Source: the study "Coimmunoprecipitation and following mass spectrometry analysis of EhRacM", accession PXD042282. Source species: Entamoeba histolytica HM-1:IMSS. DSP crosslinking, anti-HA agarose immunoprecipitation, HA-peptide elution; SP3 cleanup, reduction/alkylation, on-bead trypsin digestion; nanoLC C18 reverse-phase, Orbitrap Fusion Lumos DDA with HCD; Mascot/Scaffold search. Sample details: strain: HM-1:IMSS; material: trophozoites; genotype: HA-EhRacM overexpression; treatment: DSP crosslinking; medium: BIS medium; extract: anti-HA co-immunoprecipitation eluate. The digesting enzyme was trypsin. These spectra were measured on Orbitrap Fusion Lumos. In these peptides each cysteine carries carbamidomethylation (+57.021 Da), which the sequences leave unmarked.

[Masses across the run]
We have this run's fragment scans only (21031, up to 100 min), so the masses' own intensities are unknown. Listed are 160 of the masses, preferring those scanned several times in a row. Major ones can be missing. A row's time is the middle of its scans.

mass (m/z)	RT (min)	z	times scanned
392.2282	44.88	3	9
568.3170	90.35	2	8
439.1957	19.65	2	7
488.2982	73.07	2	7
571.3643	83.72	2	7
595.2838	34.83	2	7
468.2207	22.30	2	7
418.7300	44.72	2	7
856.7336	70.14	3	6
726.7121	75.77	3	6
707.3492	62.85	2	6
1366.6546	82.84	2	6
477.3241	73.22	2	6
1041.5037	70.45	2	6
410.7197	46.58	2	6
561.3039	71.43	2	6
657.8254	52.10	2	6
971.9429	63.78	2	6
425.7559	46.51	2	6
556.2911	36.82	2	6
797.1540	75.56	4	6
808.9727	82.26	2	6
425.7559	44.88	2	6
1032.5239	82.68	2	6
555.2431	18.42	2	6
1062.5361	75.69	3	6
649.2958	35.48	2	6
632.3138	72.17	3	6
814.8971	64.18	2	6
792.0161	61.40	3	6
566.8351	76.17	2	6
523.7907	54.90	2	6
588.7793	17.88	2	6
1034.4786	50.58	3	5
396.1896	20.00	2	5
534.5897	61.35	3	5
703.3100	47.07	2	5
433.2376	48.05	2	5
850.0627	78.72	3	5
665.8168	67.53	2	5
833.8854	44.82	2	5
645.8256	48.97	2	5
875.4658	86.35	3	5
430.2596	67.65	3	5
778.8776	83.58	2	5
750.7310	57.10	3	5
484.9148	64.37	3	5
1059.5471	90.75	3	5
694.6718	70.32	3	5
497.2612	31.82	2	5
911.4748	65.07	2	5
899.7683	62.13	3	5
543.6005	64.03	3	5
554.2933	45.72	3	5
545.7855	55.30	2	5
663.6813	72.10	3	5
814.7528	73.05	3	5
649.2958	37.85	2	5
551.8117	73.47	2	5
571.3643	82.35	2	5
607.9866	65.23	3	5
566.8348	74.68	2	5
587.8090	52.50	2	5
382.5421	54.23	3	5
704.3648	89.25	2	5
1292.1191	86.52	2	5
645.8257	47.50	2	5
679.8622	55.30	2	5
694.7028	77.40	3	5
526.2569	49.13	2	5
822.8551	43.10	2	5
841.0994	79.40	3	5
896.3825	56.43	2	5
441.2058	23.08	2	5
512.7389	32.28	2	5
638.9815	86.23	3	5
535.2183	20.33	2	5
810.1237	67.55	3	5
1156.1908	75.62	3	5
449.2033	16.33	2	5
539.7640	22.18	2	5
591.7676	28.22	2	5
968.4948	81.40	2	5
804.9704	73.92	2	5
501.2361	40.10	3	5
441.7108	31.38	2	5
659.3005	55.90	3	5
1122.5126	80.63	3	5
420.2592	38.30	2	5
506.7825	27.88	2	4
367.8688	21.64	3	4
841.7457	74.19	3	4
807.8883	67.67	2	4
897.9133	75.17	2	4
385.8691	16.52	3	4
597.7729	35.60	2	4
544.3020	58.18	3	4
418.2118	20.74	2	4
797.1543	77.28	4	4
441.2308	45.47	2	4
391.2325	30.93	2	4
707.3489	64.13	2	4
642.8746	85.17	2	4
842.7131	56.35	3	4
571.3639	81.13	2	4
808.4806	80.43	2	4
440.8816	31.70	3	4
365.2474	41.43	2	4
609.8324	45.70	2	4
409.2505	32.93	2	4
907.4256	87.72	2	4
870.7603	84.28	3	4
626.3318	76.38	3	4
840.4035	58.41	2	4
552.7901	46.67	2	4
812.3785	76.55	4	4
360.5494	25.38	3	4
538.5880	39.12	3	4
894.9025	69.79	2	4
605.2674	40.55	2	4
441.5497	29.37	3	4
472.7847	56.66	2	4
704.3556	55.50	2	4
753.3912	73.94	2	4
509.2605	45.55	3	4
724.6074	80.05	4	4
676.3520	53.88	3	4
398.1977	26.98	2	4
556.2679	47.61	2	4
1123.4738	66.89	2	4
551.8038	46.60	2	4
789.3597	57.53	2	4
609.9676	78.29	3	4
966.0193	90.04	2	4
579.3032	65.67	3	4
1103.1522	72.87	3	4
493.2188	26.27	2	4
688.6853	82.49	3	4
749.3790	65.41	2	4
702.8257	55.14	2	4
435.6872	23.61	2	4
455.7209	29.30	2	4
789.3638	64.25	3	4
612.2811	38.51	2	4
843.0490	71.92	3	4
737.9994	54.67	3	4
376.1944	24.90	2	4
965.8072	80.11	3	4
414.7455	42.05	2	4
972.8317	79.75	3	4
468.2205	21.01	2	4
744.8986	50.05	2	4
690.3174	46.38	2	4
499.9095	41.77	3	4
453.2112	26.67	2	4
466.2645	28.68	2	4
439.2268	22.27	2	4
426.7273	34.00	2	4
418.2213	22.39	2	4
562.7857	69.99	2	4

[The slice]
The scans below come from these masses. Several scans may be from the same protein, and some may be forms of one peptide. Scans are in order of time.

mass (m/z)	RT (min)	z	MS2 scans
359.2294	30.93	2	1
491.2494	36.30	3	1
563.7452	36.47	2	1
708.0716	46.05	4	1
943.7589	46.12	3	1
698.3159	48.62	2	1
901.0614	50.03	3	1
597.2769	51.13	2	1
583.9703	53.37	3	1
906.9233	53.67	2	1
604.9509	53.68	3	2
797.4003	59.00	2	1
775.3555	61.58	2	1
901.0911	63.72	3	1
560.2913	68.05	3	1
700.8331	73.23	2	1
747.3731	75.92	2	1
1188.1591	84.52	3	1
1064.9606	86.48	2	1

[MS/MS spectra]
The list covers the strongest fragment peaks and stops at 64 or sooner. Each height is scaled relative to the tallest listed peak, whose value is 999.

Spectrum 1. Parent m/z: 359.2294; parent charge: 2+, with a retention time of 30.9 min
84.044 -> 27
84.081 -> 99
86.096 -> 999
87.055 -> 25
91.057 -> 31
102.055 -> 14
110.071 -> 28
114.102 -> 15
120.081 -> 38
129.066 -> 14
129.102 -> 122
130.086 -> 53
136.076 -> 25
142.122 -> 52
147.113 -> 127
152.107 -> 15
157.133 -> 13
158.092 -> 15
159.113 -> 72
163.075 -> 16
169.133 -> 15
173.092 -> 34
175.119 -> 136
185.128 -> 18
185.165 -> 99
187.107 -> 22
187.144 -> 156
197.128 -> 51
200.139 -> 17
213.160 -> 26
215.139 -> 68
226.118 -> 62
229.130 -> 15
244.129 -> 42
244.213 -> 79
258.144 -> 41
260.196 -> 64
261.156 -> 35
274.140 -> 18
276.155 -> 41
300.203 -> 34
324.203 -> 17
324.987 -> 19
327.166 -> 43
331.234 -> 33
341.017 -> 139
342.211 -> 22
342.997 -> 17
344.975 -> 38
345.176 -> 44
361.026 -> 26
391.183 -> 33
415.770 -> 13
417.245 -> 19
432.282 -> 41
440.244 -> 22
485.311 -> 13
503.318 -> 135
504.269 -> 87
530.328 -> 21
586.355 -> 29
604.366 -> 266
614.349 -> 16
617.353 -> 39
Explained peaks: 147.113 -> y1 +K, 260.196 -> y2 +L, 331.234 -> y3 +A, 432.282 -> y4 +T, 503.318 -> y5 +A, 604.366 -> y6 +T, 215.139 -> b2 +IT, 129.102 -> y1-18, 130.086 -> y1-17, 485.311 -> y5-18, 586.355 -> y6-18, 197.128 -> b2-18, 187.144 -> a2, 157.133 -> internal AL-28, 173.092 -> internal TA, 185.128 -> internal AL, 226.118 -> internal ATA-18, 244.129 -> internal ATA, 274.140 -> internal TAT, 345.176 -> internal TATA, 84.081 -> Imm-K-17, 86.096 -> Imm-L/I
Rank 1: ITATALK
Confidence: 0.99
From: Cell cycle-associated GTPase, putative (EHI_027640, C4M1V0)

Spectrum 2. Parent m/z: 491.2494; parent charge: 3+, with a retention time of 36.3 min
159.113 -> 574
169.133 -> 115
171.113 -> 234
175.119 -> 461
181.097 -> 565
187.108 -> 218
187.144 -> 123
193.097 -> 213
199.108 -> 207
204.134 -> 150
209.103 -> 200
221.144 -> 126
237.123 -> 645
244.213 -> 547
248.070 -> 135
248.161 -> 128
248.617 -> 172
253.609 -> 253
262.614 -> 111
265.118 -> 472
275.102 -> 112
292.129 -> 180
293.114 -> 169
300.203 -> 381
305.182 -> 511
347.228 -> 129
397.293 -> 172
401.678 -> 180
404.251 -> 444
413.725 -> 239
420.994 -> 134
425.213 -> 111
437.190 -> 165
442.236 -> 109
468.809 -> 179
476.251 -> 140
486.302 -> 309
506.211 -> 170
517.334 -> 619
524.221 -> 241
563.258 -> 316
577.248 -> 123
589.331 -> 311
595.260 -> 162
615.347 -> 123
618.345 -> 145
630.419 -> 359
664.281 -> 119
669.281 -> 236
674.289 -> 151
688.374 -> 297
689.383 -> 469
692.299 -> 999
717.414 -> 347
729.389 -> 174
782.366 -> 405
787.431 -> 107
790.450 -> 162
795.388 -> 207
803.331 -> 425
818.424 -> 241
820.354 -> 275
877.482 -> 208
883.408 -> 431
Explained peaks: 248.161 -> y2 +TK, 305.182 -> y3 +G, 404.251 -> y4 +V, 517.334 -> y5 +L, 630.419 -> y6 +I, 790.450 -> y7 +C, 877.482 -> y8 +S, 209.103 -> b2 +AH, 437.190 -> b4 +NN, 524.221 -> b5 +S, 262.614 -> b5(2+), 595.260 -> b6 +A, 506.211 -> b5-18, 253.609 -> b5-18(2+), 577.248 -> b6-18, 664.281 -> b7-18
Rank 1: AHNNSASCILVGTK
Confidence: 0.99
From: Cell cycle-associated GTPase, putative (EHI_027640, C4M1V0)

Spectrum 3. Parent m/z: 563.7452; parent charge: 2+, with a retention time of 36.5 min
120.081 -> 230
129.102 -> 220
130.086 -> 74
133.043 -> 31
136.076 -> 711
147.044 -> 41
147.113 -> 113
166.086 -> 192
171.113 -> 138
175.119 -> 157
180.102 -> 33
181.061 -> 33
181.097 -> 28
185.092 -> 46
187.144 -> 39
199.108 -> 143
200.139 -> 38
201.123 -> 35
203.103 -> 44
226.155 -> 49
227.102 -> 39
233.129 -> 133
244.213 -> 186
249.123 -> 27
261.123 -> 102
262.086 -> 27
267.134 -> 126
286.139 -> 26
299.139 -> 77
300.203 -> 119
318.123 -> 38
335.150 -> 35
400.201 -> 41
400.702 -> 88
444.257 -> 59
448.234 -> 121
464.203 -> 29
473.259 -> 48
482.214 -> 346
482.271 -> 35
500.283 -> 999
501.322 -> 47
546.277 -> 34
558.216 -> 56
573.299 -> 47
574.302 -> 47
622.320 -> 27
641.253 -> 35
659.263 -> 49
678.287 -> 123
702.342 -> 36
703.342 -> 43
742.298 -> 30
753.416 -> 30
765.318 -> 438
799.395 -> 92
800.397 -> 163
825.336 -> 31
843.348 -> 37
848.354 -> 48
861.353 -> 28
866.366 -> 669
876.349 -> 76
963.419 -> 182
Explained peaks: 175.119 -> y1 +R, 335.150 -> y2 +C, 448.234 -> y3 +I, 678.287 -> y5 +DD, 765.318 -> y6 +S, 866.366 -> y7 +T, 963.419 -> y8 +P, 482.214 -> y8(2+), 261.123 -> b2 +YP, 318.123 -> y2-17, 848.354 -> y7-18, 233.129 -> a2, 171.113 -> internal PT-28, 181.097 -> internal PT-18, 199.108 -> internal PT, 286.139 -> internal PTS, 133.043 -> Imm-C(cam), 136.076 -> Imm-Y
Rank 1: YPTSDDICR
Confidence: 0.99
From: Uncharacterized protein (EHI_050520, C4LTS5)
Probably mixed in: YYPEEPTAR (2+, m/z 563.26): 444.257 -> y4, 573.299 -> y5, 702.342 -> y6, 799.395 -> y7

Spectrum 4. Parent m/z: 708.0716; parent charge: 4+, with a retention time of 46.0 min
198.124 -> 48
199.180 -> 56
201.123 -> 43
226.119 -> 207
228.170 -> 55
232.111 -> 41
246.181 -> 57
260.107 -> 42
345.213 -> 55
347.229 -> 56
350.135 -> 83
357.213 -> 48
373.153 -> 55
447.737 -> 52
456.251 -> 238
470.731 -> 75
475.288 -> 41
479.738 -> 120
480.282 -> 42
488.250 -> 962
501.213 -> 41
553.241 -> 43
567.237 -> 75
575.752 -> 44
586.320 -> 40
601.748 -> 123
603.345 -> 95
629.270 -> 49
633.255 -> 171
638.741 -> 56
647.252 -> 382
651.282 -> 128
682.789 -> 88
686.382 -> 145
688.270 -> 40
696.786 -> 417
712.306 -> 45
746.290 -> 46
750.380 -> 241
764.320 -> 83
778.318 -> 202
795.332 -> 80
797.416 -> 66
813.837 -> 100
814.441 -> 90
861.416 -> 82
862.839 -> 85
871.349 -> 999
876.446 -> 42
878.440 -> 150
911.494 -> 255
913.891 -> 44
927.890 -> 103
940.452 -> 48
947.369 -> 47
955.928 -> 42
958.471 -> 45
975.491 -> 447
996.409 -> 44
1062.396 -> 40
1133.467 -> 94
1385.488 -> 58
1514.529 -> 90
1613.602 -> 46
Explained peaks: 246.181 -> y2 +VK, 347.229 -> y3 +T, 475.288 -> y4 +Q, 603.345 -> y5 +Q, 750.380 -> y6 +M[Oxidation], 878.440 -> y7 +Q, 975.491 -> y8 +P, 488.250 -> y8(2+), 228.170 -> b2 +KV, 357.213 -> b3 +E, 795.332 -> b6 +CYD, 996.409 -> b8 +SN, 1133.467 -> b9 +H, 567.237 -> b9(2+), 647.252 -> b10(2+) +C, 696.786 -> b11(2+) +V, 778.318 -> b12(2+) +Y, 813.837 -> b13(2+) +A, 871.349 -> b14(2+) +D, 927.890 -> b15(2+) +I, 651.282 -> b16(3+) +P, 586.320 -> y5-17, 686.382 -> y6-64, 814.441 -> y7-64, 861.416 -> y7-17, 911.494 -> y8-64, 958.471 -> y8-17, 456.251 -> y8-64(2+), 479.738 -> y8-17(2+), 638.741 -> b10-17(2+), 688.270 -> b11-17(2+), 862.839 -> b14-17(2+), 198.124 -> internal PQ-28, 201.123 -> internal TV, 226.119 -> internal PQ, 232.111 -> internal CV-28, 260.107 -> internal CV, 350.135 -> internal YAD, 373.153 -> internal PQM[Oxidation], 501.213 -> internal PQM[Oxidation]Q, 629.270 -> internal PQM[Oxidation]QQ
Rank 1: KVECYDSNHCVYADIPQM[Oxidation]QQTVK
Confidence: 0.99
From: Uncharacterized protein (EHI_050520, C4LTS5)

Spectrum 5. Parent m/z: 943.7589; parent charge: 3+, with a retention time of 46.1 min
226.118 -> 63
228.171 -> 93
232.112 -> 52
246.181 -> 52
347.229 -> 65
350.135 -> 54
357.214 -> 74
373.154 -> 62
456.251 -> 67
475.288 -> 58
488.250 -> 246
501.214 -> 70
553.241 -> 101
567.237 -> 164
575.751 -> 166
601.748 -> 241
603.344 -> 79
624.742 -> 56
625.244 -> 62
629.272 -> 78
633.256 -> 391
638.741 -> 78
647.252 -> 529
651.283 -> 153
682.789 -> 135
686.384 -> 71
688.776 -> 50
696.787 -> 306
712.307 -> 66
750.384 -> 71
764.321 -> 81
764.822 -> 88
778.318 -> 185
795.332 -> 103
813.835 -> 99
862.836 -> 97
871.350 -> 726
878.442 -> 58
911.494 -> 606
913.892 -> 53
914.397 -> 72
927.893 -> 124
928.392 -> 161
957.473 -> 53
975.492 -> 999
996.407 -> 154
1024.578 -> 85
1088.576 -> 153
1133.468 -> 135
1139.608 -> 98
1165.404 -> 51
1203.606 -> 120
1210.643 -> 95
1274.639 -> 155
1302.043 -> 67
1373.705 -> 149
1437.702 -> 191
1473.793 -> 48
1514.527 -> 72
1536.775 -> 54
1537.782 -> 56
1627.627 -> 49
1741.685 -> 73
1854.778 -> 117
The same neutral mass as scan 4, at another charge and at about the same time. The peaks in common include scan 4's y2, y3, y4, y5, y6, y7, y8 and y8(2+).
Explained peaks: 246.181 -> y2 +VK, 347.229 -> y3 +T, 475.288 -> y4 +Q, 603.344 -> y5 +Q, 750.384 -> y6 +M[Oxidation], 878.442 -> y7 +Q, 975.492 -> y8 +P, 488.250 -> y8(2+), 1088.576 -> y9 +I, 1203.606 -> y10 +D, 1274.639 -> y11 +A, 1437.702 -> y12 +Y, 1536.775 -> y13 +V, 228.171 -> b2 +KV, 357.214 -> b3 +E, 795.332 -> b6 +CYD, 996.407 -> b8 +SN, 1133.468 -> b9 +H, 567.237 -> b9(2+), 647.252 -> b10(2+) +C, 696.787 -> b11(2+) +V, 778.318 -> b12(2+) +Y, 813.835 -> b13(2+) +A, 1741.685 -> b14 +D, 871.350 -> b14(2+), 1854.778 -> b15 +I, 927.893 -> b15(2+), 686.384 -> y6-64, 911.494 -> y8-64, 957.473 -> y8-18, 456.251 -> y8-64(2+), 1024.578 -> y9-64, 1139.608 -> y10-64, 1210.643 -> y11-64, 1373.705 -> y12-64, 638.741 -> b10-17(2+), 862.836 -> b14-17(2+), 226.118 -> internal PQ, 350.135 -> internal YAD, 373.154 -> internal PQM[Oxidation], 501.214 -> internal PQM[Oxidation]Q, 629.272 -> internal PQM[Oxidation]QQ, 928.392 -> b15(2+) isotope, 1537.782 -> y13 isotope
Rank 1: KVECYDSNHCVYADIPQM[Oxidation]QQTVK
Confidence: 0.99
From: Uncharacterized protein (EHI_050520, C4LTS5)

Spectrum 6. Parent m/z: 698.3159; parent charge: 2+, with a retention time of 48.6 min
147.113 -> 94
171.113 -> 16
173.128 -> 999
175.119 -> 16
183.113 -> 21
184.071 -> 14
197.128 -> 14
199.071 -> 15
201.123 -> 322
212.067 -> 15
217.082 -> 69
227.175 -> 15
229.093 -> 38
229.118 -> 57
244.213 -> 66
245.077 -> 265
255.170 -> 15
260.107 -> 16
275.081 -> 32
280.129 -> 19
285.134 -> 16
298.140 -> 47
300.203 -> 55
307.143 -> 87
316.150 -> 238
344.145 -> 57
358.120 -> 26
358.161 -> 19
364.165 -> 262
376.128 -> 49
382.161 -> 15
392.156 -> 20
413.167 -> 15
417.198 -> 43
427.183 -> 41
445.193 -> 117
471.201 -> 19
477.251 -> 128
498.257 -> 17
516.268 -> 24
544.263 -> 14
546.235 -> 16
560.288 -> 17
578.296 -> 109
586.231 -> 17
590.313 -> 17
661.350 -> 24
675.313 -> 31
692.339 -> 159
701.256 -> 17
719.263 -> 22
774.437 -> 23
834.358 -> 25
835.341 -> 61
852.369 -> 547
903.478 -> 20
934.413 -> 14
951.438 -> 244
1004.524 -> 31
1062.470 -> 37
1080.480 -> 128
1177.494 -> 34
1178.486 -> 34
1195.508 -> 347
Explained peaks: 147.113 -> y1 +K, 307.143 -> y2 +C, 364.165 -> y3 +G, 477.251 -> y4 +L, 578.296 -> y5 +T, 692.339 -> y6 +N, 852.369 -> y7 +C, 951.438 -> y8 +V, 1080.480 -> y9 +E, 1195.508 -> y10 +D, 201.123 -> b2 +SL, 316.150 -> b3 +D, 445.193 -> b4 +E, 544.263 -> b5 +V, 560.288 -> y5-18, 675.313 -> y6-17, 834.358 -> y7-18, 835.341 -> y7-17, 934.413 -> y8-17, 1062.470 -> y9-18, 1177.494 -> y10-18, 1178.486 -> y10-17, 183.113 -> b2-18, 298.140 -> b3-18, 427.183 -> b4-18, 173.128 -> a2, 417.198 -> a4, 516.268 -> a5, 171.113 -> internal LG, 217.082 -> internal DE-28, 229.118 -> internal LD, 245.077 -> internal DE, 260.107 -> internal VC, 275.081 -> internal CN, 344.145 -> internal DEV, 358.120 -> internal CNT-18, 358.161 -> internal LDE, 376.128 -> internal CNT
Rank 1: SLDEVCNTLGCK
Confidence: 0.99
From: Uncharacterized protein (EHI_050520, C4LTS5)

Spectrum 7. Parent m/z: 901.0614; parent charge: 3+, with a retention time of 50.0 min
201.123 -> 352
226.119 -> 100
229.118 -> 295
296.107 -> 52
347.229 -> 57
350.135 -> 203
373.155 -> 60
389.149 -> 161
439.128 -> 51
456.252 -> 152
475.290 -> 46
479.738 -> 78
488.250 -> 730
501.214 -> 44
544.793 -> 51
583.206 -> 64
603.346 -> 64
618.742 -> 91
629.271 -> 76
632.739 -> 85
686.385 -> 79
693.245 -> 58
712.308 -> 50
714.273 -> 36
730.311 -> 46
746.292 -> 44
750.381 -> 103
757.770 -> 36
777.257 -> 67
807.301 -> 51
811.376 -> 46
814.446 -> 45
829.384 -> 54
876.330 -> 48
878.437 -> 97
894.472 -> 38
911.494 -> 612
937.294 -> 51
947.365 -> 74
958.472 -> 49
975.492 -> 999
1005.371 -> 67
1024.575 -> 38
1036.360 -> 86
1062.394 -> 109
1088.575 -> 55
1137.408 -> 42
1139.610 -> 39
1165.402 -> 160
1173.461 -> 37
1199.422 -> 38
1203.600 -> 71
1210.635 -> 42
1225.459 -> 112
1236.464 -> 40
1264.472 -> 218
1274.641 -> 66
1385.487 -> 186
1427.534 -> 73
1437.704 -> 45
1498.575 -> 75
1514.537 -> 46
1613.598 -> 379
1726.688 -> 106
Compared with scan 5, this peptide measures about 128.09 Da lighter. Shared peaks include scan 5's y6, y7, y8, y8(2+), y9, y10, y11 and y12. Shifted by that mass, divided by the ion's charge: that scan's b3 to 229.118 (b2 here), b9 to 1005.371 (b8 here), b10(2+) to 583.206 (b9(2+) here), b11(2+) to 632.739 (b10(2+) here), b12(2+) to 714.273 (b11(2+) here).
Explained peaks: 347.229 -> y3 +TVK, 475.290 -> y4 +Q, 603.346 -> y5 +Q, 750.381 -> y6 +M[Oxidation], 878.437 -> y7 +Q, 975.492 -> y8 +P, 488.250 -> y8(2+), 1088.575 -> y9 +I, 544.793 -> y9(2+), 1203.600 -> y10 +D, 1274.641 -> y11 +A, 1437.704 -> y12 +Y, 229.118 -> b2 +VE, 389.149 -> b3 +C, 1005.371 -> b8, 1165.402 -> b9 +C, 583.206 -> b9(2+), 1264.472 -> b10 +V, 632.739 -> b10(2+), 1427.534 -> b11 +Y, 714.273 -> b11(2+), 1498.575 -> b12 +A, 1613.598 -> b13 +D, 807.301 -> b13(2+), 1726.688 -> b14 +I, 686.385 -> y6-64, 814.446 -> y7-64, 911.494 -> y8-64, 958.472 -> y8-17, 456.252 -> y8-64(2+), 479.738 -> y8-17(2+), 1024.575 -> y9-64, 1139.610 -> y10-64, 1210.635 -> y11-64, 201.123 -> a2, 1137.408 -> a9, 226.119 -> internal PQ, 350.135 -> internal YAD, 373.155 -> internal PQM[Oxidation], 439.128 -> internal CYD, 501.214 -> internal PQM[Oxidation]Q, 629.271 -> internal PQM[Oxidation]QQ
Rank 1: VECYDSNHCVYADIPQM[Oxidation]QQTVK
Confidence: 0.99
From: Uncharacterized protein (EHI_050520, C4LTS5)

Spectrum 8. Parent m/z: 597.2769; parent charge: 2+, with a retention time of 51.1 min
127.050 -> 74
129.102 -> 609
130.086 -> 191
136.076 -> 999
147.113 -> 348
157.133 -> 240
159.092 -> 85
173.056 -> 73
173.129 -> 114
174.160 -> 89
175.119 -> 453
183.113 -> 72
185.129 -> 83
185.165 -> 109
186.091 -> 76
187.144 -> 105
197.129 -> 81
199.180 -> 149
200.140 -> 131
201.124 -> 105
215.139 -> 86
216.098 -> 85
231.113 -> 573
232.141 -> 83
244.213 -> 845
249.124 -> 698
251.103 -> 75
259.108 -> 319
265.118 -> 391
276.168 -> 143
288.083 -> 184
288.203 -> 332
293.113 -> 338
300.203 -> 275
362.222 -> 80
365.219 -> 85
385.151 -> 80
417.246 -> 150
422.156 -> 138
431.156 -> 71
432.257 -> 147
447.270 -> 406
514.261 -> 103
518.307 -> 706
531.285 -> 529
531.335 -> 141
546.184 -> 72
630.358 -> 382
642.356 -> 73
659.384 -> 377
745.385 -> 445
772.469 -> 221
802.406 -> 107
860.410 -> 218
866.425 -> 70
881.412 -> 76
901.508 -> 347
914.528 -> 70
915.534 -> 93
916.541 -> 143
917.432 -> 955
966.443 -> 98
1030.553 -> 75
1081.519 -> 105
Explained peaks: 175.119 -> y1 +R, 288.203 -> y2 +L, 417.246 -> y3 +E, 531.285 -> y4 +N, 630.358 -> y5 +V, 745.385 -> y6 +D, 860.410 -> y7 +D, 917.432 -> y8 +G, 514.261 -> y4-17, 259.108 -> b2-18, 431.156 -> b4-18, 546.184 -> b5-18, 249.124 -> a2, 288.083 -> internal GDD
Rank 1: EFGDDVNELR
Confidence: 0.99
From: Ribosome-assembly protein 3 C-terminal domain-containing protein (EHI_194360, B1N365)

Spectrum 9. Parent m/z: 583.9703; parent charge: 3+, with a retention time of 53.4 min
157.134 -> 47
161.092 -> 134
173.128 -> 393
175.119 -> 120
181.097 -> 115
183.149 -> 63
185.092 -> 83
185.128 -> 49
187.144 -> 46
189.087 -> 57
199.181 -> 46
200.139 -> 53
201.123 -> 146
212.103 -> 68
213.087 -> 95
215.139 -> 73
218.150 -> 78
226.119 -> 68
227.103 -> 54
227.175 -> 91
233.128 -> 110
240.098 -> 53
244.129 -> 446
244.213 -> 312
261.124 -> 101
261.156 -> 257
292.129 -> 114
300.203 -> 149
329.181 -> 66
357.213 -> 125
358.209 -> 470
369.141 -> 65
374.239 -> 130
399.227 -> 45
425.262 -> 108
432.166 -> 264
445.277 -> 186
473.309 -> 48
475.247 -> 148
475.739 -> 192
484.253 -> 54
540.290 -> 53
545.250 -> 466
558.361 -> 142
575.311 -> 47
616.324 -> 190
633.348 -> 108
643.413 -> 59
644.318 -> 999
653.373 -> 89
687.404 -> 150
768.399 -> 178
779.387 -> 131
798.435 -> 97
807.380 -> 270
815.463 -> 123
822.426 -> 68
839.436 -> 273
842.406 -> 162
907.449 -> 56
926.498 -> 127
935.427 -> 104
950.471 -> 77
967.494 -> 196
Explained peaks: 261.156 -> y2 +NK, 374.239 -> y3 +L, 445.277 -> y4 +A, 558.361 -> y5 +I, 687.404 -> y6 +E, 815.463 -> y7 +Q, 432.166 -> b3 +RCD, 545.250 -> b4 +L, 644.318 -> b5 +V, 807.380 -> b6 +Y, 244.129 -> y2-17, 357.213 -> y3-17, 798.435 -> y7-17, 399.227 -> y7-18(2+), 926.498 -> y8-17, 616.324 -> a5, 779.387 -> a6, 157.134 -> internal IA-28, 185.128 -> internal IA, 292.129 -> internal YQ
Rank 1: RCDLVYQQEIALNK
Confidence: 0.99
From: Uncharacterized protein (EHI_050520, C4LTS5)
Probably mixed in: SLQADLDHLR (2+, m/z 584.31): 175.119 -> y1, 201.123 -> b2, 329.181 -> b3, 425.262 -> y3, 540.290 -> y4, 653.373 -> y5, 768.399 -> y6, 839.436 -> y7, 967.494 -> y8

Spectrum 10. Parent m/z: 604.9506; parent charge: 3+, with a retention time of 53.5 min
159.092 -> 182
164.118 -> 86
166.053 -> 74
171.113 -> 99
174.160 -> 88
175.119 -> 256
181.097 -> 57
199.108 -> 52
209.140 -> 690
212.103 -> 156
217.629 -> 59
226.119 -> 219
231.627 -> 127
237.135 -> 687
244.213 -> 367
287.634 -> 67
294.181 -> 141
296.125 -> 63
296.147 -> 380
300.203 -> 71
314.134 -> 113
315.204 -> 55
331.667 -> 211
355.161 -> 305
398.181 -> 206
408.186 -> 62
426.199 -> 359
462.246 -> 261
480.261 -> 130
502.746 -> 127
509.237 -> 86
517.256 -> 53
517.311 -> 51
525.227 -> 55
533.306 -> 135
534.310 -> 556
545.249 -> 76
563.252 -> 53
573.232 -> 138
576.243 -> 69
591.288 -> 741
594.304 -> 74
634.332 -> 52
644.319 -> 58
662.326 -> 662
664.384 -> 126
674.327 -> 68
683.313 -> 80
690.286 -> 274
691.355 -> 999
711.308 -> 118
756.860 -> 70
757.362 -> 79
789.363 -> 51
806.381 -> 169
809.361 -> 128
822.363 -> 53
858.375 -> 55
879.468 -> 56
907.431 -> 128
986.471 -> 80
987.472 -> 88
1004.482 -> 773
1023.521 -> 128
Explained peaks: 294.181 -> y2 +FK, 480.261 -> y3 +W, 594.304 -> y4 +N, 691.355 -> y5 +P, 806.381 -> y6 +D, 907.431 -> y7 +T, 1004.482 -> y8 +P, 502.746 -> y8(2+), 237.135 -> b2 +HV, 462.246 -> b4 +PQ, 231.627 -> b4(2+), 591.288 -> b5 +E, 296.147 -> b5(2+), 662.326 -> b6 +A, 331.667 -> b6(2+), 809.361 -> b7 +M[Oxidation], 674.327 -> y5-17, 789.363 -> y6-17, 986.471 -> y8-18, 287.634 -> b5-17(2+), 644.319 -> b6-18, 209.140 -> a2, 634.332 -> a6, 171.113 -> internal PT-28, 181.097 -> internal PT-18, 199.108 -> internal PT, 212.103 -> internal PN, 226.119 -> internal PQ, 296.125 -> internal PTD-18, 314.134 -> internal PTD, 355.161 -> internal PQE, 398.181 -> internal PNW, 426.199 -> internal PQEA, 525.227 -> internal PTDPN, 545.249 -> internal PNWF, 573.232 -> internal PQEAM[Oxidation], 711.308 -> internal PTDPNW, 159.092 -> Imm-W, 987.472 -> y8-18 isotope
Rank 1: HVPQEAM[Oxidation]PTDPNWFK
Confidence: 0.99
From: Uncharacterized protein (EHI_050520, C4LTS5)

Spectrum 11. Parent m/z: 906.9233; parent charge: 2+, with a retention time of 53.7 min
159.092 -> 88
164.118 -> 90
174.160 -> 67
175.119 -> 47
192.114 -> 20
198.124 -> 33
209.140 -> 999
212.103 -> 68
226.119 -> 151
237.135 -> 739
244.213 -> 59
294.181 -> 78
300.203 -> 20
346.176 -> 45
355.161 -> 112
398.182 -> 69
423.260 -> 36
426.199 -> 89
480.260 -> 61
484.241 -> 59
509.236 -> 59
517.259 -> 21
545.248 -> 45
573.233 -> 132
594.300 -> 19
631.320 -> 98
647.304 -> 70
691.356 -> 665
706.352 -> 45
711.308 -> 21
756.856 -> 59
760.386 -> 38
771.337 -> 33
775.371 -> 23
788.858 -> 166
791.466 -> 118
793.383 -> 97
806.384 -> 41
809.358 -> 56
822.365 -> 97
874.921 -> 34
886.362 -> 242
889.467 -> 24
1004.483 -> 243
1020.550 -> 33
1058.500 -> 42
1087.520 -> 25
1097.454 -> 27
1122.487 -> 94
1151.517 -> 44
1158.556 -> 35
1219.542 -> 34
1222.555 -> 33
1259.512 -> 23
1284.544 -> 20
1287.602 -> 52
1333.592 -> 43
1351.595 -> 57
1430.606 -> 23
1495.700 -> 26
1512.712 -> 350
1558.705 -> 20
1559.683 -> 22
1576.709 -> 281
The same neutral mass as scan 10, in a different charge state and at about the same time. Recurring here: scan 10's b2, b7, y2, y3, y4, y5, y6 and y8.
Explained peaks: 294.181 -> y2 +FK, 480.260 -> y3 +W, 594.300 -> y4 +N, 691.356 -> y5 +P, 806.384 -> y6 +D, 1004.483 -> y8 +PT, 1151.517 -> y9 +M[Oxidation], 1222.555 -> y10 +A, 1351.595 -> y11 +E, 1576.709 -> y13 +PQ, 788.858 -> y13(2+), 237.135 -> b2 +HV, 809.358 -> b7, 1122.487 -> b10 +PTD, 1219.542 -> b11 +P, 1333.592 -> b12 +N, 1087.520 -> y9-64, 1158.556 -> y10-64, 1287.602 -> y11-64, 1512.712 -> y13-64, 1558.705 -> y13-18, 1559.683 -> y13-17, 756.856 -> y13-64(2+), 209.140 -> a2, 874.921 -> precursor-64(2+), 198.124 -> internal PQ-28, 212.103 -> internal PN, 226.119 -> internal PQ, 355.161 -> internal PQE, 398.182 -> internal PNW, 426.199 -> internal PQEA, 545.248 -> internal PNWF, 573.233 -> internal PQEAM[Oxidation], 711.308 -> internal PTDPNW, 159.092 -> Imm-W
Rank 1: HVPQEAM[Oxidation]PTDPNWFK
Confidence: 0.99
From: Uncharacterized protein (EHI_050520, C4LTS5)

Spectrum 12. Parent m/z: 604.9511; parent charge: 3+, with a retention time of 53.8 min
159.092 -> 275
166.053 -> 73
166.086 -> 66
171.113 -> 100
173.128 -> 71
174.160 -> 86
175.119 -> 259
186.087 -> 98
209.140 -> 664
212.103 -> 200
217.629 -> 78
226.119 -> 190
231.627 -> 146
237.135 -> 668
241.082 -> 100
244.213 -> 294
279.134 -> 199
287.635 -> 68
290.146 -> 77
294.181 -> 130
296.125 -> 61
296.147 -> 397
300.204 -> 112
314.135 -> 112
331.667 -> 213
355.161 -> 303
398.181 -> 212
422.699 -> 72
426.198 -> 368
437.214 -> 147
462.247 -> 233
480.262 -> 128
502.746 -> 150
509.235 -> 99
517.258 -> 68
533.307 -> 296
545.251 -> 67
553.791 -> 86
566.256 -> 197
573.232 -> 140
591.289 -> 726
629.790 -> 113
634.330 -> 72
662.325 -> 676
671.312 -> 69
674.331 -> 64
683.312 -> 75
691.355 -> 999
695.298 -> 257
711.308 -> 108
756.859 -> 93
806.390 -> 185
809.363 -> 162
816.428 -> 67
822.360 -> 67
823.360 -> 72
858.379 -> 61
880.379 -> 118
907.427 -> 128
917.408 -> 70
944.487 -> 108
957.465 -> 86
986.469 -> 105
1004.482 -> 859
Same neutral mass as scan 11, in a different charge state and at about the same time. Recurring here: that scan's b2, b7, y2, y3, y5, y6 and y8.
Explained peaks: 294.181 -> y2 +FK, 480.262 -> y3 +W, 691.355 -> y5 +PN, 806.390 -> y6 +D, 907.427 -> y7 +T, 1004.482 -> y8 +P, 502.746 -> y8(2+), 237.135 -> b2 +HV, 462.247 -> b4 +PQ, 231.627 -> b4(2+), 591.289 -> b5 +E, 296.147 -> b5(2+), 662.325 -> b6 +A, 331.667 -> b6(2+), 809.363 -> b7 +M[Oxidation], 674.331 -> y5-17, 986.469 -> y8-18, 287.635 -> b5-17(2+), 209.140 -> a2, 634.330 -> a6, 212.103 -> internal PN, 226.119 -> internal PQ, 296.125 -> internal PTD-18, 314.135 -> internal PTD, 355.161 -> internal PQE, 398.181 -> internal PNW, 426.198 -> internal PQEA, 545.251 -> internal PNWF, 573.232 -> internal PQEAM[Oxidation], 711.308 -> internal PTDPNW, 159.092 -> Imm-W
Rank 1: HVPQEAM[Oxidation]PTDPNWFK
Confidence: 0.99
From: Uncharacterized protein (EHI_050520, C4LTS5)

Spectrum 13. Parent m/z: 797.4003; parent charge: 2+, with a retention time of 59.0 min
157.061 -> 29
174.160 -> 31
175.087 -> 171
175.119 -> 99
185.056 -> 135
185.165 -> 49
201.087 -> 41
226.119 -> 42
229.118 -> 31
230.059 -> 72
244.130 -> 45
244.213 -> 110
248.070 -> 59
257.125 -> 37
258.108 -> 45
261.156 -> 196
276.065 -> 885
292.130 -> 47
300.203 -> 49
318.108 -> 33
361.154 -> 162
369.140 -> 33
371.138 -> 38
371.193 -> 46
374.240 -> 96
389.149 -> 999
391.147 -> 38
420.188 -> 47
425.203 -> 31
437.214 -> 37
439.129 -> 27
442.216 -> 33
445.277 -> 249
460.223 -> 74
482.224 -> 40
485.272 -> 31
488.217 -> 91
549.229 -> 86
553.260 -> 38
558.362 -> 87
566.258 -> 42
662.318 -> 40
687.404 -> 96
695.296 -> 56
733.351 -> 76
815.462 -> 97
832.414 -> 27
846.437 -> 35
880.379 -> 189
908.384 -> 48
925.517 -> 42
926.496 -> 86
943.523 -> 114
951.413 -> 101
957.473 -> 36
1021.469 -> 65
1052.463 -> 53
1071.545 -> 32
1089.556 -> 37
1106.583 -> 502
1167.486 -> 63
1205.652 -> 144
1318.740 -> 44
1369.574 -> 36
Compared with scan 9, the neutral mass is about 156.10 Da lighter. Recurring here: that scan's y2, y3, y4, y5, y6 and y7. Moved by the same mass: that scan's b3 to 276.065 (b2 here), b4 to 389.149 (b3 here), b5 to 488.217 (b4 here).
Explained peaks: 261.156 -> y2 +NK, 374.240 -> y3 +L, 445.277 -> y4 +A, 558.362 -> y5 +I, 687.404 -> y6 +E, 815.462 -> y7 +Q, 943.523 -> y8 +Q, 1106.583 -> y9 +Y, 1205.652 -> y10 +V, 1318.740 -> y11 +L, 276.065 -> b2 +CD, 389.149 -> b3 +L, 488.217 -> b4 +V, 244.130 -> y2-17, 925.517 -> y8-18, 926.496 -> y8-17, 1089.556 -> y9-17, 371.138 -> b3-18, 248.070 -> a2, 361.154 -> a3, 460.223 -> a4, 229.118 -> internal DL, 257.125 -> internal QQ, 258.108 -> internal QE, 292.130 -> internal YQ, 371.193 -> internal QEI, 420.188 -> internal YQQ, 549.229 -> internal YQQE
Rank 1: CDLVYQQEIALNK
Confidence: 0.99
From: Uncharacterized protein (EHI_050520, C4LTS5)

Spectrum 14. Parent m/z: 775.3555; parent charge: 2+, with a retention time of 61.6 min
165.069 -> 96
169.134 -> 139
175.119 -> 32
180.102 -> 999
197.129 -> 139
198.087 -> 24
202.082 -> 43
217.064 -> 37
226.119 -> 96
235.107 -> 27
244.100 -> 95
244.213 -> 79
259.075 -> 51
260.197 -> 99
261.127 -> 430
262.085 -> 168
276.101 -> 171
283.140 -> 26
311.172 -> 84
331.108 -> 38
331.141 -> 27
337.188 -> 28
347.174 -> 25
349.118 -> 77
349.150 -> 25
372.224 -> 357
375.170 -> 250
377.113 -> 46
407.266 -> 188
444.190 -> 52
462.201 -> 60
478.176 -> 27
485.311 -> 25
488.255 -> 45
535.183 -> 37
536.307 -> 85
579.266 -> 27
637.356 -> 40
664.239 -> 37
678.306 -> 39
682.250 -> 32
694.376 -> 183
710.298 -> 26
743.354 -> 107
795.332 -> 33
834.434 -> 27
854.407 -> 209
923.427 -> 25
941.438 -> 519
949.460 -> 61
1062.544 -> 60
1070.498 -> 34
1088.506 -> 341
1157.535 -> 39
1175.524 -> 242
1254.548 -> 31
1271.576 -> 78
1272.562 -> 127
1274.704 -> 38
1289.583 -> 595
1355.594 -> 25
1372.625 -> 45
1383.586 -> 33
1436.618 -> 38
Explained peaks: 260.197 -> y2 +LK, 407.266 -> y3 +F, 536.307 -> y4 +E, 637.356 -> y5 +T, 694.376 -> y6 +G, 854.407 -> y7 +C, 941.438 -> y8 +S, 1088.506 -> y9 +F, 1289.583 -> y11 +NS, 1436.618 -> y12 +M[Oxidation], 261.127 -> b2 +IM[Oxidation], 375.170 -> b3 +N, 462.201 -> b4 +S, 923.427 -> y8-18, 1070.498 -> y9-18, 1157.535 -> y10-18, 579.266 -> y10-18(2+), 1271.576 -> y11-18, 1272.562 -> y11-17, 1372.625 -> y12-64, 710.298 -> y12-17(2+), 197.129 -> b2-64, 311.172 -> b3-64, 444.190 -> b4-18, 347.174 -> a3, 743.354 -> precursor-64(2+), 202.082 -> internal NS, 235.107 -> internal SF, 262.085 -> internal M[Oxidation]N, 331.108 -> internal M[Oxidation]NS-18, 331.141 -> internal NSF-18, 349.118 -> internal M[Oxidation]NS, 349.150 -> internal NSF
Rank 1: IM[Oxidation]NSFSCGTEFLK
Confidence: 0.99
From: Uncharacterized protein (EHI_050520, C4LTS5)
Probably mixed in: M[Oxidation]QVLLDYEGIPQK (2+, m/z 775.40): 276.101 -> b2, 372.224 -> y3, 485.311 -> y4, 488.255 -> b4, 834.434 -> y7, 949.460 -> y8, 1062.544 -> y9, 1274.704 -> y11

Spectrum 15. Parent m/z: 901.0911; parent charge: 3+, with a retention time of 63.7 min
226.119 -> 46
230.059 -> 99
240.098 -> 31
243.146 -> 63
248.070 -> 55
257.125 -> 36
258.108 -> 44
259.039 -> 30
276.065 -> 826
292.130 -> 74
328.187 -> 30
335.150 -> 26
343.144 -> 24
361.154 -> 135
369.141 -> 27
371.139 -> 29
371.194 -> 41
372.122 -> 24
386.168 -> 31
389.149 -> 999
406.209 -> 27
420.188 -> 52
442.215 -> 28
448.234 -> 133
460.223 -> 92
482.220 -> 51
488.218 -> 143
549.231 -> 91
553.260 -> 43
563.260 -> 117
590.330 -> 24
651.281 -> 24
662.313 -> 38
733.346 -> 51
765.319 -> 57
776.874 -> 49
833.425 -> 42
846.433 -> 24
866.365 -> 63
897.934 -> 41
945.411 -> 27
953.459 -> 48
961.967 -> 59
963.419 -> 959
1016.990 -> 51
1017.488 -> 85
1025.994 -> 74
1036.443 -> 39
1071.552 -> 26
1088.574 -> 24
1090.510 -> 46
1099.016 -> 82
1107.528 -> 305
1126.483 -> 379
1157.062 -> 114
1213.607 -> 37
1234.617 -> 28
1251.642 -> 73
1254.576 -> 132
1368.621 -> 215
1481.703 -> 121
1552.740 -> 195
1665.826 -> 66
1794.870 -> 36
Compared with scan 13, this peptide measures about 1107.47 Da heavier. Recurring here: scan 13's b2, b3 and b4. Moved by the same mass: scan 13's y2 to 1368.621 (y11 here), y3 to 1481.703 (y12 here), y4 to 1552.740 (y13 here), y5 to 1665.826 (y14 here), y6 to 1794.870 (y15 here).
Explained peaks: 335.150 -> y2 +CR, 448.234 -> y3 +I, 563.260 -> y4 +D, 765.319 -> y6 +SD, 866.365 -> y7 +T, 963.419 -> y8 +P, 1126.483 -> y9 +Y, 1254.576 -> y10 +K, 1368.621 -> y11 +N, 1481.703 -> y12 +L, 1552.740 -> y13 +A, 776.874 -> y13(2+), 1665.826 -> y14 +I, 1794.870 -> y15 +E, 897.934 -> y15(2+), 961.967 -> y16(2+) +Q, 1025.994 -> y17(2+) +Q, 1107.528 -> y18(2+) +Y, 1157.062 -> y19(2+) +V, 1213.607 -> y20(2+) +L, 276.065 -> b2 +CD, 389.149 -> b3 +L, 488.218 -> b4 +V, 651.281 -> b5 +Y, 1036.443 -> b8 +QQE, 945.411 -> y8-18, 953.459 -> y16-17(2+), 1016.990 -> y17-18(2+), 1017.488 -> y17-17(2+), 1099.016 -> y18-17(2+), 371.139 -> b3-18, 248.070 -> a2, 361.154 -> a3, 460.223 -> a4, 240.098 -> internal QE-18, 243.146 -> internal NK, 257.125 -> internal QQ, 258.108 -> internal QE, 292.130 -> internal YQ, 328.187 -> internal DLV, 371.194 -> internal QEI, 386.168 -> internal QQE, 406.209 -> internal NKY, 420.188 -> internal YQQ, 549.231 -> internal YQQE
Rank 1: CDLVYQQEIALNKYPTSDDICR
Confidence: 0.99
From: Uncharacterized protein (EHI_050520, C4LTS5)

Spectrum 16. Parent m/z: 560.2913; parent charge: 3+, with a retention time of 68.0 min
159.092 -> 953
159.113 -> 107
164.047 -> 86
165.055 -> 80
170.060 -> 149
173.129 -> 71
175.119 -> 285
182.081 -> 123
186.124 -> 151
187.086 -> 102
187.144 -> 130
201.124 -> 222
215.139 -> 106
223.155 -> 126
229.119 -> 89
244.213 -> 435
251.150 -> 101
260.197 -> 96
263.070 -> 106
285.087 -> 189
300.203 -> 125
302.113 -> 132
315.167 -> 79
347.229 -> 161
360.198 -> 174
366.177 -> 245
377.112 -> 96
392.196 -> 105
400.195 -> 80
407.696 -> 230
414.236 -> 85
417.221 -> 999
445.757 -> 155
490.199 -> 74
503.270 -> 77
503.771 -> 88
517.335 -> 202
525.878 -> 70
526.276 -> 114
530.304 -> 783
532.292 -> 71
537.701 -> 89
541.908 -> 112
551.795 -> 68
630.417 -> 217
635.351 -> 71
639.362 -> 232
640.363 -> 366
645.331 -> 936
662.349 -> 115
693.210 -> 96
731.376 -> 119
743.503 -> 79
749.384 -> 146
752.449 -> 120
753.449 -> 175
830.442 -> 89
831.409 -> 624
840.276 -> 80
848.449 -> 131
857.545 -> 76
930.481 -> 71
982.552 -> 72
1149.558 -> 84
Explained peaks: 175.119 -> y1 +R, 360.198 -> y3 +GQ, 417.221 -> y4 +G, 530.304 -> y5 +L, 645.331 -> y6 +D, 831.409 -> y7 +W, 930.481 -> y8 +V, 186.124 -> b2 +GK, 315.167 -> b3 +E, 414.236 -> b4 +V, 662.349 -> b6 +TF, 749.384 -> b7 +S, 848.449 -> b8 +V, 1149.558 -> b10 +WD, 400.195 -> y4-17, 407.696 -> y7-17(2+), 731.376 -> b7-18, 830.442 -> b8-18, 173.129 -> internal VT-28, 201.124 -> internal VT, 229.119 -> internal EV, 302.113 -> internal WD, 159.092 -> Imm-W
Rank 1: GKEVTFSVWDLGGQR
Confidence: 0.99
From: Cell cycle-associated GTPase, putative (EHI_027640, C4M1V0)
Probably mixed in: M[Oxidation]DNLLGISLK (2+, m/z 560.31): 260.197 -> y2, 263.070 -> b2, 347.229 -> y3, 377.112 -> b3, 490.199 -> b4, 517.335 -> y5, 630.417 -> y6, 743.503 -> y7, 857.545 -> y8

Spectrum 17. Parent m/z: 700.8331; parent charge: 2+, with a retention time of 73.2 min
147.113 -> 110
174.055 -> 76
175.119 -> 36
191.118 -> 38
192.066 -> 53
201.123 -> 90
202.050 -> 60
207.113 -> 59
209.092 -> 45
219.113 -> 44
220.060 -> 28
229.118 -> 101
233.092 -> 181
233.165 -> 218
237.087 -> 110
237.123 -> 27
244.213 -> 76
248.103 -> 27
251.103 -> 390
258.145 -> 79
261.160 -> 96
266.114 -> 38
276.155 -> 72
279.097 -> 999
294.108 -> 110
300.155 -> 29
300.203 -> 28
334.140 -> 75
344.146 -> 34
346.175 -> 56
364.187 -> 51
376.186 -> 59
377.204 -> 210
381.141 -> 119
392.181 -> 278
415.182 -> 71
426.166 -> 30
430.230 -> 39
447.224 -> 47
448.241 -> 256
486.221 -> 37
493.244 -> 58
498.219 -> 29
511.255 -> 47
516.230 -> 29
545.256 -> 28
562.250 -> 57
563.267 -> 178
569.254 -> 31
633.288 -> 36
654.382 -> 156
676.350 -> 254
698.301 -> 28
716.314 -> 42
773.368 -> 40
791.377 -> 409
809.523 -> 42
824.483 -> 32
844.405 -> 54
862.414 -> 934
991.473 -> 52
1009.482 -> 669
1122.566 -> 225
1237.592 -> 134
Explained peaks: 147.113 -> y1 +K, 276.155 -> y2 +E, 377.204 -> y3 +T, 448.241 -> y4 +A, 563.267 -> y5 +D, 676.350 -> y6 +L, 791.377 -> y7 +D, 862.414 -> y8 +A, 1009.482 -> y9 +F, 1122.566 -> y10 +L, 1237.592 -> y11 +D, 279.097 -> b2 +YD, 392.181 -> b3 +L, 258.145 -> y2-18, 430.230 -> y4-18, 545.256 -> y5-18, 773.368 -> y7-18, 844.405 -> y8-18, 991.473 -> y9-18, 251.103 -> a2, 364.187 -> a3, 191.118 -> internal FA-28, 201.123 -> internal DL-28, 219.113 -> internal FA, 229.118 -> internal DL, 233.165 -> internal LF-28, 261.160 -> internal LF, 300.155 -> internal ADL, 334.140 -> internal FAD, 344.146 -> internal DLD, 376.186 -> internal DLF, 415.182 -> internal ADLD, 447.224 -> internal DLFA
Rank 1: YDLFADLDATEK
Confidence: 0.99
From: Cell cycle-associated GTPase, putative (EHI_027640, C4M1V0)

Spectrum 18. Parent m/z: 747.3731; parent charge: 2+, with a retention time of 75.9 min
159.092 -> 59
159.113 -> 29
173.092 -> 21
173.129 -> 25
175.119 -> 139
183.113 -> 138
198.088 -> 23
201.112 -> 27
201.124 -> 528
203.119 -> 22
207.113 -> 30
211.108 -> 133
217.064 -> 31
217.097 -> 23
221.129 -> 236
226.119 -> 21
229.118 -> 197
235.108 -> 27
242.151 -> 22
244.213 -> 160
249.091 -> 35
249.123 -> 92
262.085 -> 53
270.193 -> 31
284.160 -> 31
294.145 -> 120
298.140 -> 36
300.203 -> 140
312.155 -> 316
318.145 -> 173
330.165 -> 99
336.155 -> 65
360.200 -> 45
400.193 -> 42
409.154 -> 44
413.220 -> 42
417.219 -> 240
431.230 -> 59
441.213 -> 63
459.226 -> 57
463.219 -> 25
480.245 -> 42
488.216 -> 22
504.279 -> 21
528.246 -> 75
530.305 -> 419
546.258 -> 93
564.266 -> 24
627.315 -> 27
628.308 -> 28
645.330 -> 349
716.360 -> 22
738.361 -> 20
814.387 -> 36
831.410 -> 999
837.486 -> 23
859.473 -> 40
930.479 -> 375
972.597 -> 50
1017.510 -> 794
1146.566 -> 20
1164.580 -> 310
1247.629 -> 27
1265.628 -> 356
Relative to scan 16, the neutral mass is about 185.12 Da lighter. The peaks in common include scan 16's y1, y3, y4, y5, y6, y7 and y8. Moved by the same mass: that scan's b4 to 229.118 (b2 here), b7 to 564.266 (b5 here).
Explained peaks: 175.119 -> y1 +R, 360.200 -> y3 +GQ, 417.219 -> y4 +G, 530.305 -> y5 +L, 645.330 -> y6 +D, 831.410 -> y7 +W, 930.479 -> y8 +V, 1017.510 -> y9 +S, 1164.580 -> y10 +F, 1265.628 -> y11 +T, 229.118 -> b2 +EV, 330.165 -> b3 +T, 564.266 -> b5 +FS, 400.193 -> y4-17, 627.315 -> y6-18, 628.308 -> y6-17, 814.387 -> y7-17, 1146.566 -> y10-18, 211.108 -> b2-18, 312.155 -> b3-18, 459.226 -> b4-18, 546.258 -> b5-18, 201.124 -> a2, 738.361 -> precursor-18(2+), 207.113 -> internal FS-28, 217.097 -> internal FS-18, 221.129 -> internal TF-28, 235.108 -> internal FS, 249.123 -> internal TF, 318.145 -> internal TFS-18, 336.155 -> internal TFS, 488.216 -> internal SVWD, 159.092 -> Imm-W
Rank 1: EVTFSVWDLGGQR
Confidence: 0.99
From: Cell cycle-associated GTPase, putative (EHI_027640, C4M1V0)

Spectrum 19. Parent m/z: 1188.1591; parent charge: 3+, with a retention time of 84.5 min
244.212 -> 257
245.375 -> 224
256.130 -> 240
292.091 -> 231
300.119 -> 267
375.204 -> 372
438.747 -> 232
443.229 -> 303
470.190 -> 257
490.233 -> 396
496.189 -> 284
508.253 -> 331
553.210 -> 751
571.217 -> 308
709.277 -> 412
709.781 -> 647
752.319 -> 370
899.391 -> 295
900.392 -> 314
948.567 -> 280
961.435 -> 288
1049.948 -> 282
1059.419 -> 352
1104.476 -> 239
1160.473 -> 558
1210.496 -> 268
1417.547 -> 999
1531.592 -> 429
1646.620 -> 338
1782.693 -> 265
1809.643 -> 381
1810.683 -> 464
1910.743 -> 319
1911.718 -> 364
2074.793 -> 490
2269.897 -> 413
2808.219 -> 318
Explained peaks: 508.253 -> y4, 752.319 -> y6 +ED, 899.391 -> y7 +F, 1059.419 -> y8 +C, 1160.473 -> y9 +T, 1417.547 -> y11 +PC, 709.277 -> y11(2+), 1531.592 -> y12 +N, 1646.620 -> y13 +D, 1910.743 -> y15 +TY, 2269.897 -> y18 +PVY, 490.233 -> y4-18, 256.130 -> internal PTG, 300.119 -> internal PSD, 709.781 -> y11(2+) isotope, 900.392 -> y7 isotope
Rank 1: CTAPTGFSPSDTAPVYTYDNPCTCFEDFADR
Confidence: 0.90
From: Uncharacterized protein (EHI_050520, C4LTS5)

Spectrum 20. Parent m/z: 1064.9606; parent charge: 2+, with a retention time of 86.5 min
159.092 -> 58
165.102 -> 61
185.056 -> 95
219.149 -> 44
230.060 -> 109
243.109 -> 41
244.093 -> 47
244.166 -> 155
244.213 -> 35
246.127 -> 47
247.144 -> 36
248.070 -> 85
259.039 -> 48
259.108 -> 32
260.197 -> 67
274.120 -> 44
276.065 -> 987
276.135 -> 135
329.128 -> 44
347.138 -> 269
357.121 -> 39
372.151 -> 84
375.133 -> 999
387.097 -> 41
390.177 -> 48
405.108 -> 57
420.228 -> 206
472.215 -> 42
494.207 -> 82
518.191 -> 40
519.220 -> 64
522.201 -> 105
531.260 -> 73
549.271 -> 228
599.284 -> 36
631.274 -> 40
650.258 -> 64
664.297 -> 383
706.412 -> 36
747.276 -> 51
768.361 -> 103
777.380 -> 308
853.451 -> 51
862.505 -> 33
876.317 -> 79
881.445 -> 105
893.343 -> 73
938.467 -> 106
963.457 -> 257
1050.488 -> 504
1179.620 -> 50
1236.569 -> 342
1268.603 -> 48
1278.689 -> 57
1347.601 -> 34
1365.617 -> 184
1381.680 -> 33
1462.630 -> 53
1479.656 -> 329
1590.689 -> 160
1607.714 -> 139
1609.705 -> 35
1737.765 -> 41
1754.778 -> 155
Explained peaks: 260.197 -> y2 +IK, 420.228 -> y3 +C, 549.271 -> y4 +E, 664.297 -> y5 +D, 777.380 -> y6 +L, 963.457 -> y7 +W, 1050.488 -> y8 +S, 1236.569 -> y9 +W, 1365.617 -> y10 +E, 1479.656 -> y11 +N, 1607.714 -> y12 +Q, 1754.778 -> y13 +F, 276.065 -> b2 +CD, 375.133 -> b3 +V, 522.201 -> b4 +F, 650.258 -> b5 +Q, 893.343 -> b7 +NE, 531.260 -> y4-18, 1347.601 -> y10-18, 1462.630 -> y11-17, 1590.689 -> y12-17, 1737.765 -> y13-17, 357.121 -> b3-18, 747.276 -> b6-17, 876.317 -> b7-17, 248.070 -> a2, 347.138 -> a3, 494.207 -> a4, 219.149 -> internal VF-28, 243.109 -> internal QN, 244.093 -> internal NE, 247.144 -> internal VF, 274.120 -> internal WS, 276.135 -> internal FQ, 372.151 -> internal QNE, 387.097 -> internal DEC-18, 390.177 -> internal FQN, 405.108 -> internal DEC, 518.191 -> internal LDEC, 519.220 -> internal FQNE, 159.092 -> Imm-W
Rank 1: CDVFQNEWSWLDECIK
Confidence: 0.99
From: Uncharacterized protein (EHI_050520, C4LTS5)

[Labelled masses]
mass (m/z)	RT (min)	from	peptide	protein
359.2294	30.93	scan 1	ITATALK	Cell cycle-associated GTPase, putative (C4M1V0)
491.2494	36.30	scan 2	AHNNSASCILVGTK	Cell cycle-associated GTPase, putative (C4M1V0)
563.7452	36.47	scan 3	YPTSDDICR	Uncharacterized protein (C4LTS5)
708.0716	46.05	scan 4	KVECYDSNHCVYADIPQM[Oxidation]QQTVK	Uncharacterized protein (C4LTS5)
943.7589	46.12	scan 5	KVECYDSNHCVYADIPQM[Oxidation]QQTVK	Uncharacterized protein (C4LTS5)
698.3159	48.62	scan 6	SLDEVCNTLGCK	Uncharacterized protein (C4LTS5)
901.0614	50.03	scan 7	VECYDSNHCVYADIPQM[Oxidation]QQTVK	Uncharacterized protein (C4LTS5)
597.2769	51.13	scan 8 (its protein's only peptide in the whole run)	EFGDDVNELR	Ribosome-assembly protein 3 C-terminal domain-containing protein (B1N365) (rests on one peptide)
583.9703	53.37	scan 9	RCDLVYQQEIALNK	Uncharacterized protein (C4LTS5)
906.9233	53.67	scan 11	HVPQEAM[Oxidation]PTDPNWFK	Uncharacterized protein (C4LTS5)
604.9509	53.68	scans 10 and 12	HVPQEAM[Oxidation]PTDPNWFK	Uncharacterized protein (C4LTS5)
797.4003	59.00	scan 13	CDLVYQQEIALNK	Uncharacterized protein (C4LTS5)
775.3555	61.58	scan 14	IM[Oxidation]NSFSCGTEFLK	Uncharacterized protein (C4LTS5)
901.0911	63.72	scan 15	CDLVYQQEIALNKYPTSDDICR	Uncharacterized protein (C4LTS5)
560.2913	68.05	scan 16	GKEVTFSVWDLGGQR	Cell cycle-associated GTPase, putative (C4M1V0)
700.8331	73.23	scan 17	YDLFADLDATEK	Cell cycle-associated GTPase, putative (C4M1V0)
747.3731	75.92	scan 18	EVTFSVWDLGGQR	Cell cycle-associated GTPase, putative (C4M1V0)
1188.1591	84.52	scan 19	CTAPTGFSPSDTAPVYTYDNPCTCFEDFADR	Uncharacterized protein (C4LTS5)
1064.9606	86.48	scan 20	CDVFQNEWSWLDECIK	Uncharacterized protein (C4LTS5)

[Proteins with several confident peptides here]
- Scans 1, 2, 16, 17 and 18: 5 peptides of Cell cycle-associated GTPase, putative (EHI_027640, C4M1V0). These scans cover residues 51-65, 105-130 and 133-139 of its 189 residues.
- Scans 3, 4, 5, 6, 7, 9, 10, 11, 12, 13, 14, 15, 19 and 20: 11 peptides of Uncharacterized protein (EHI_050520, C4LTS5). These scans cover residues 27-57, 69-124, 140-162 and 167-189 of its 223 residues.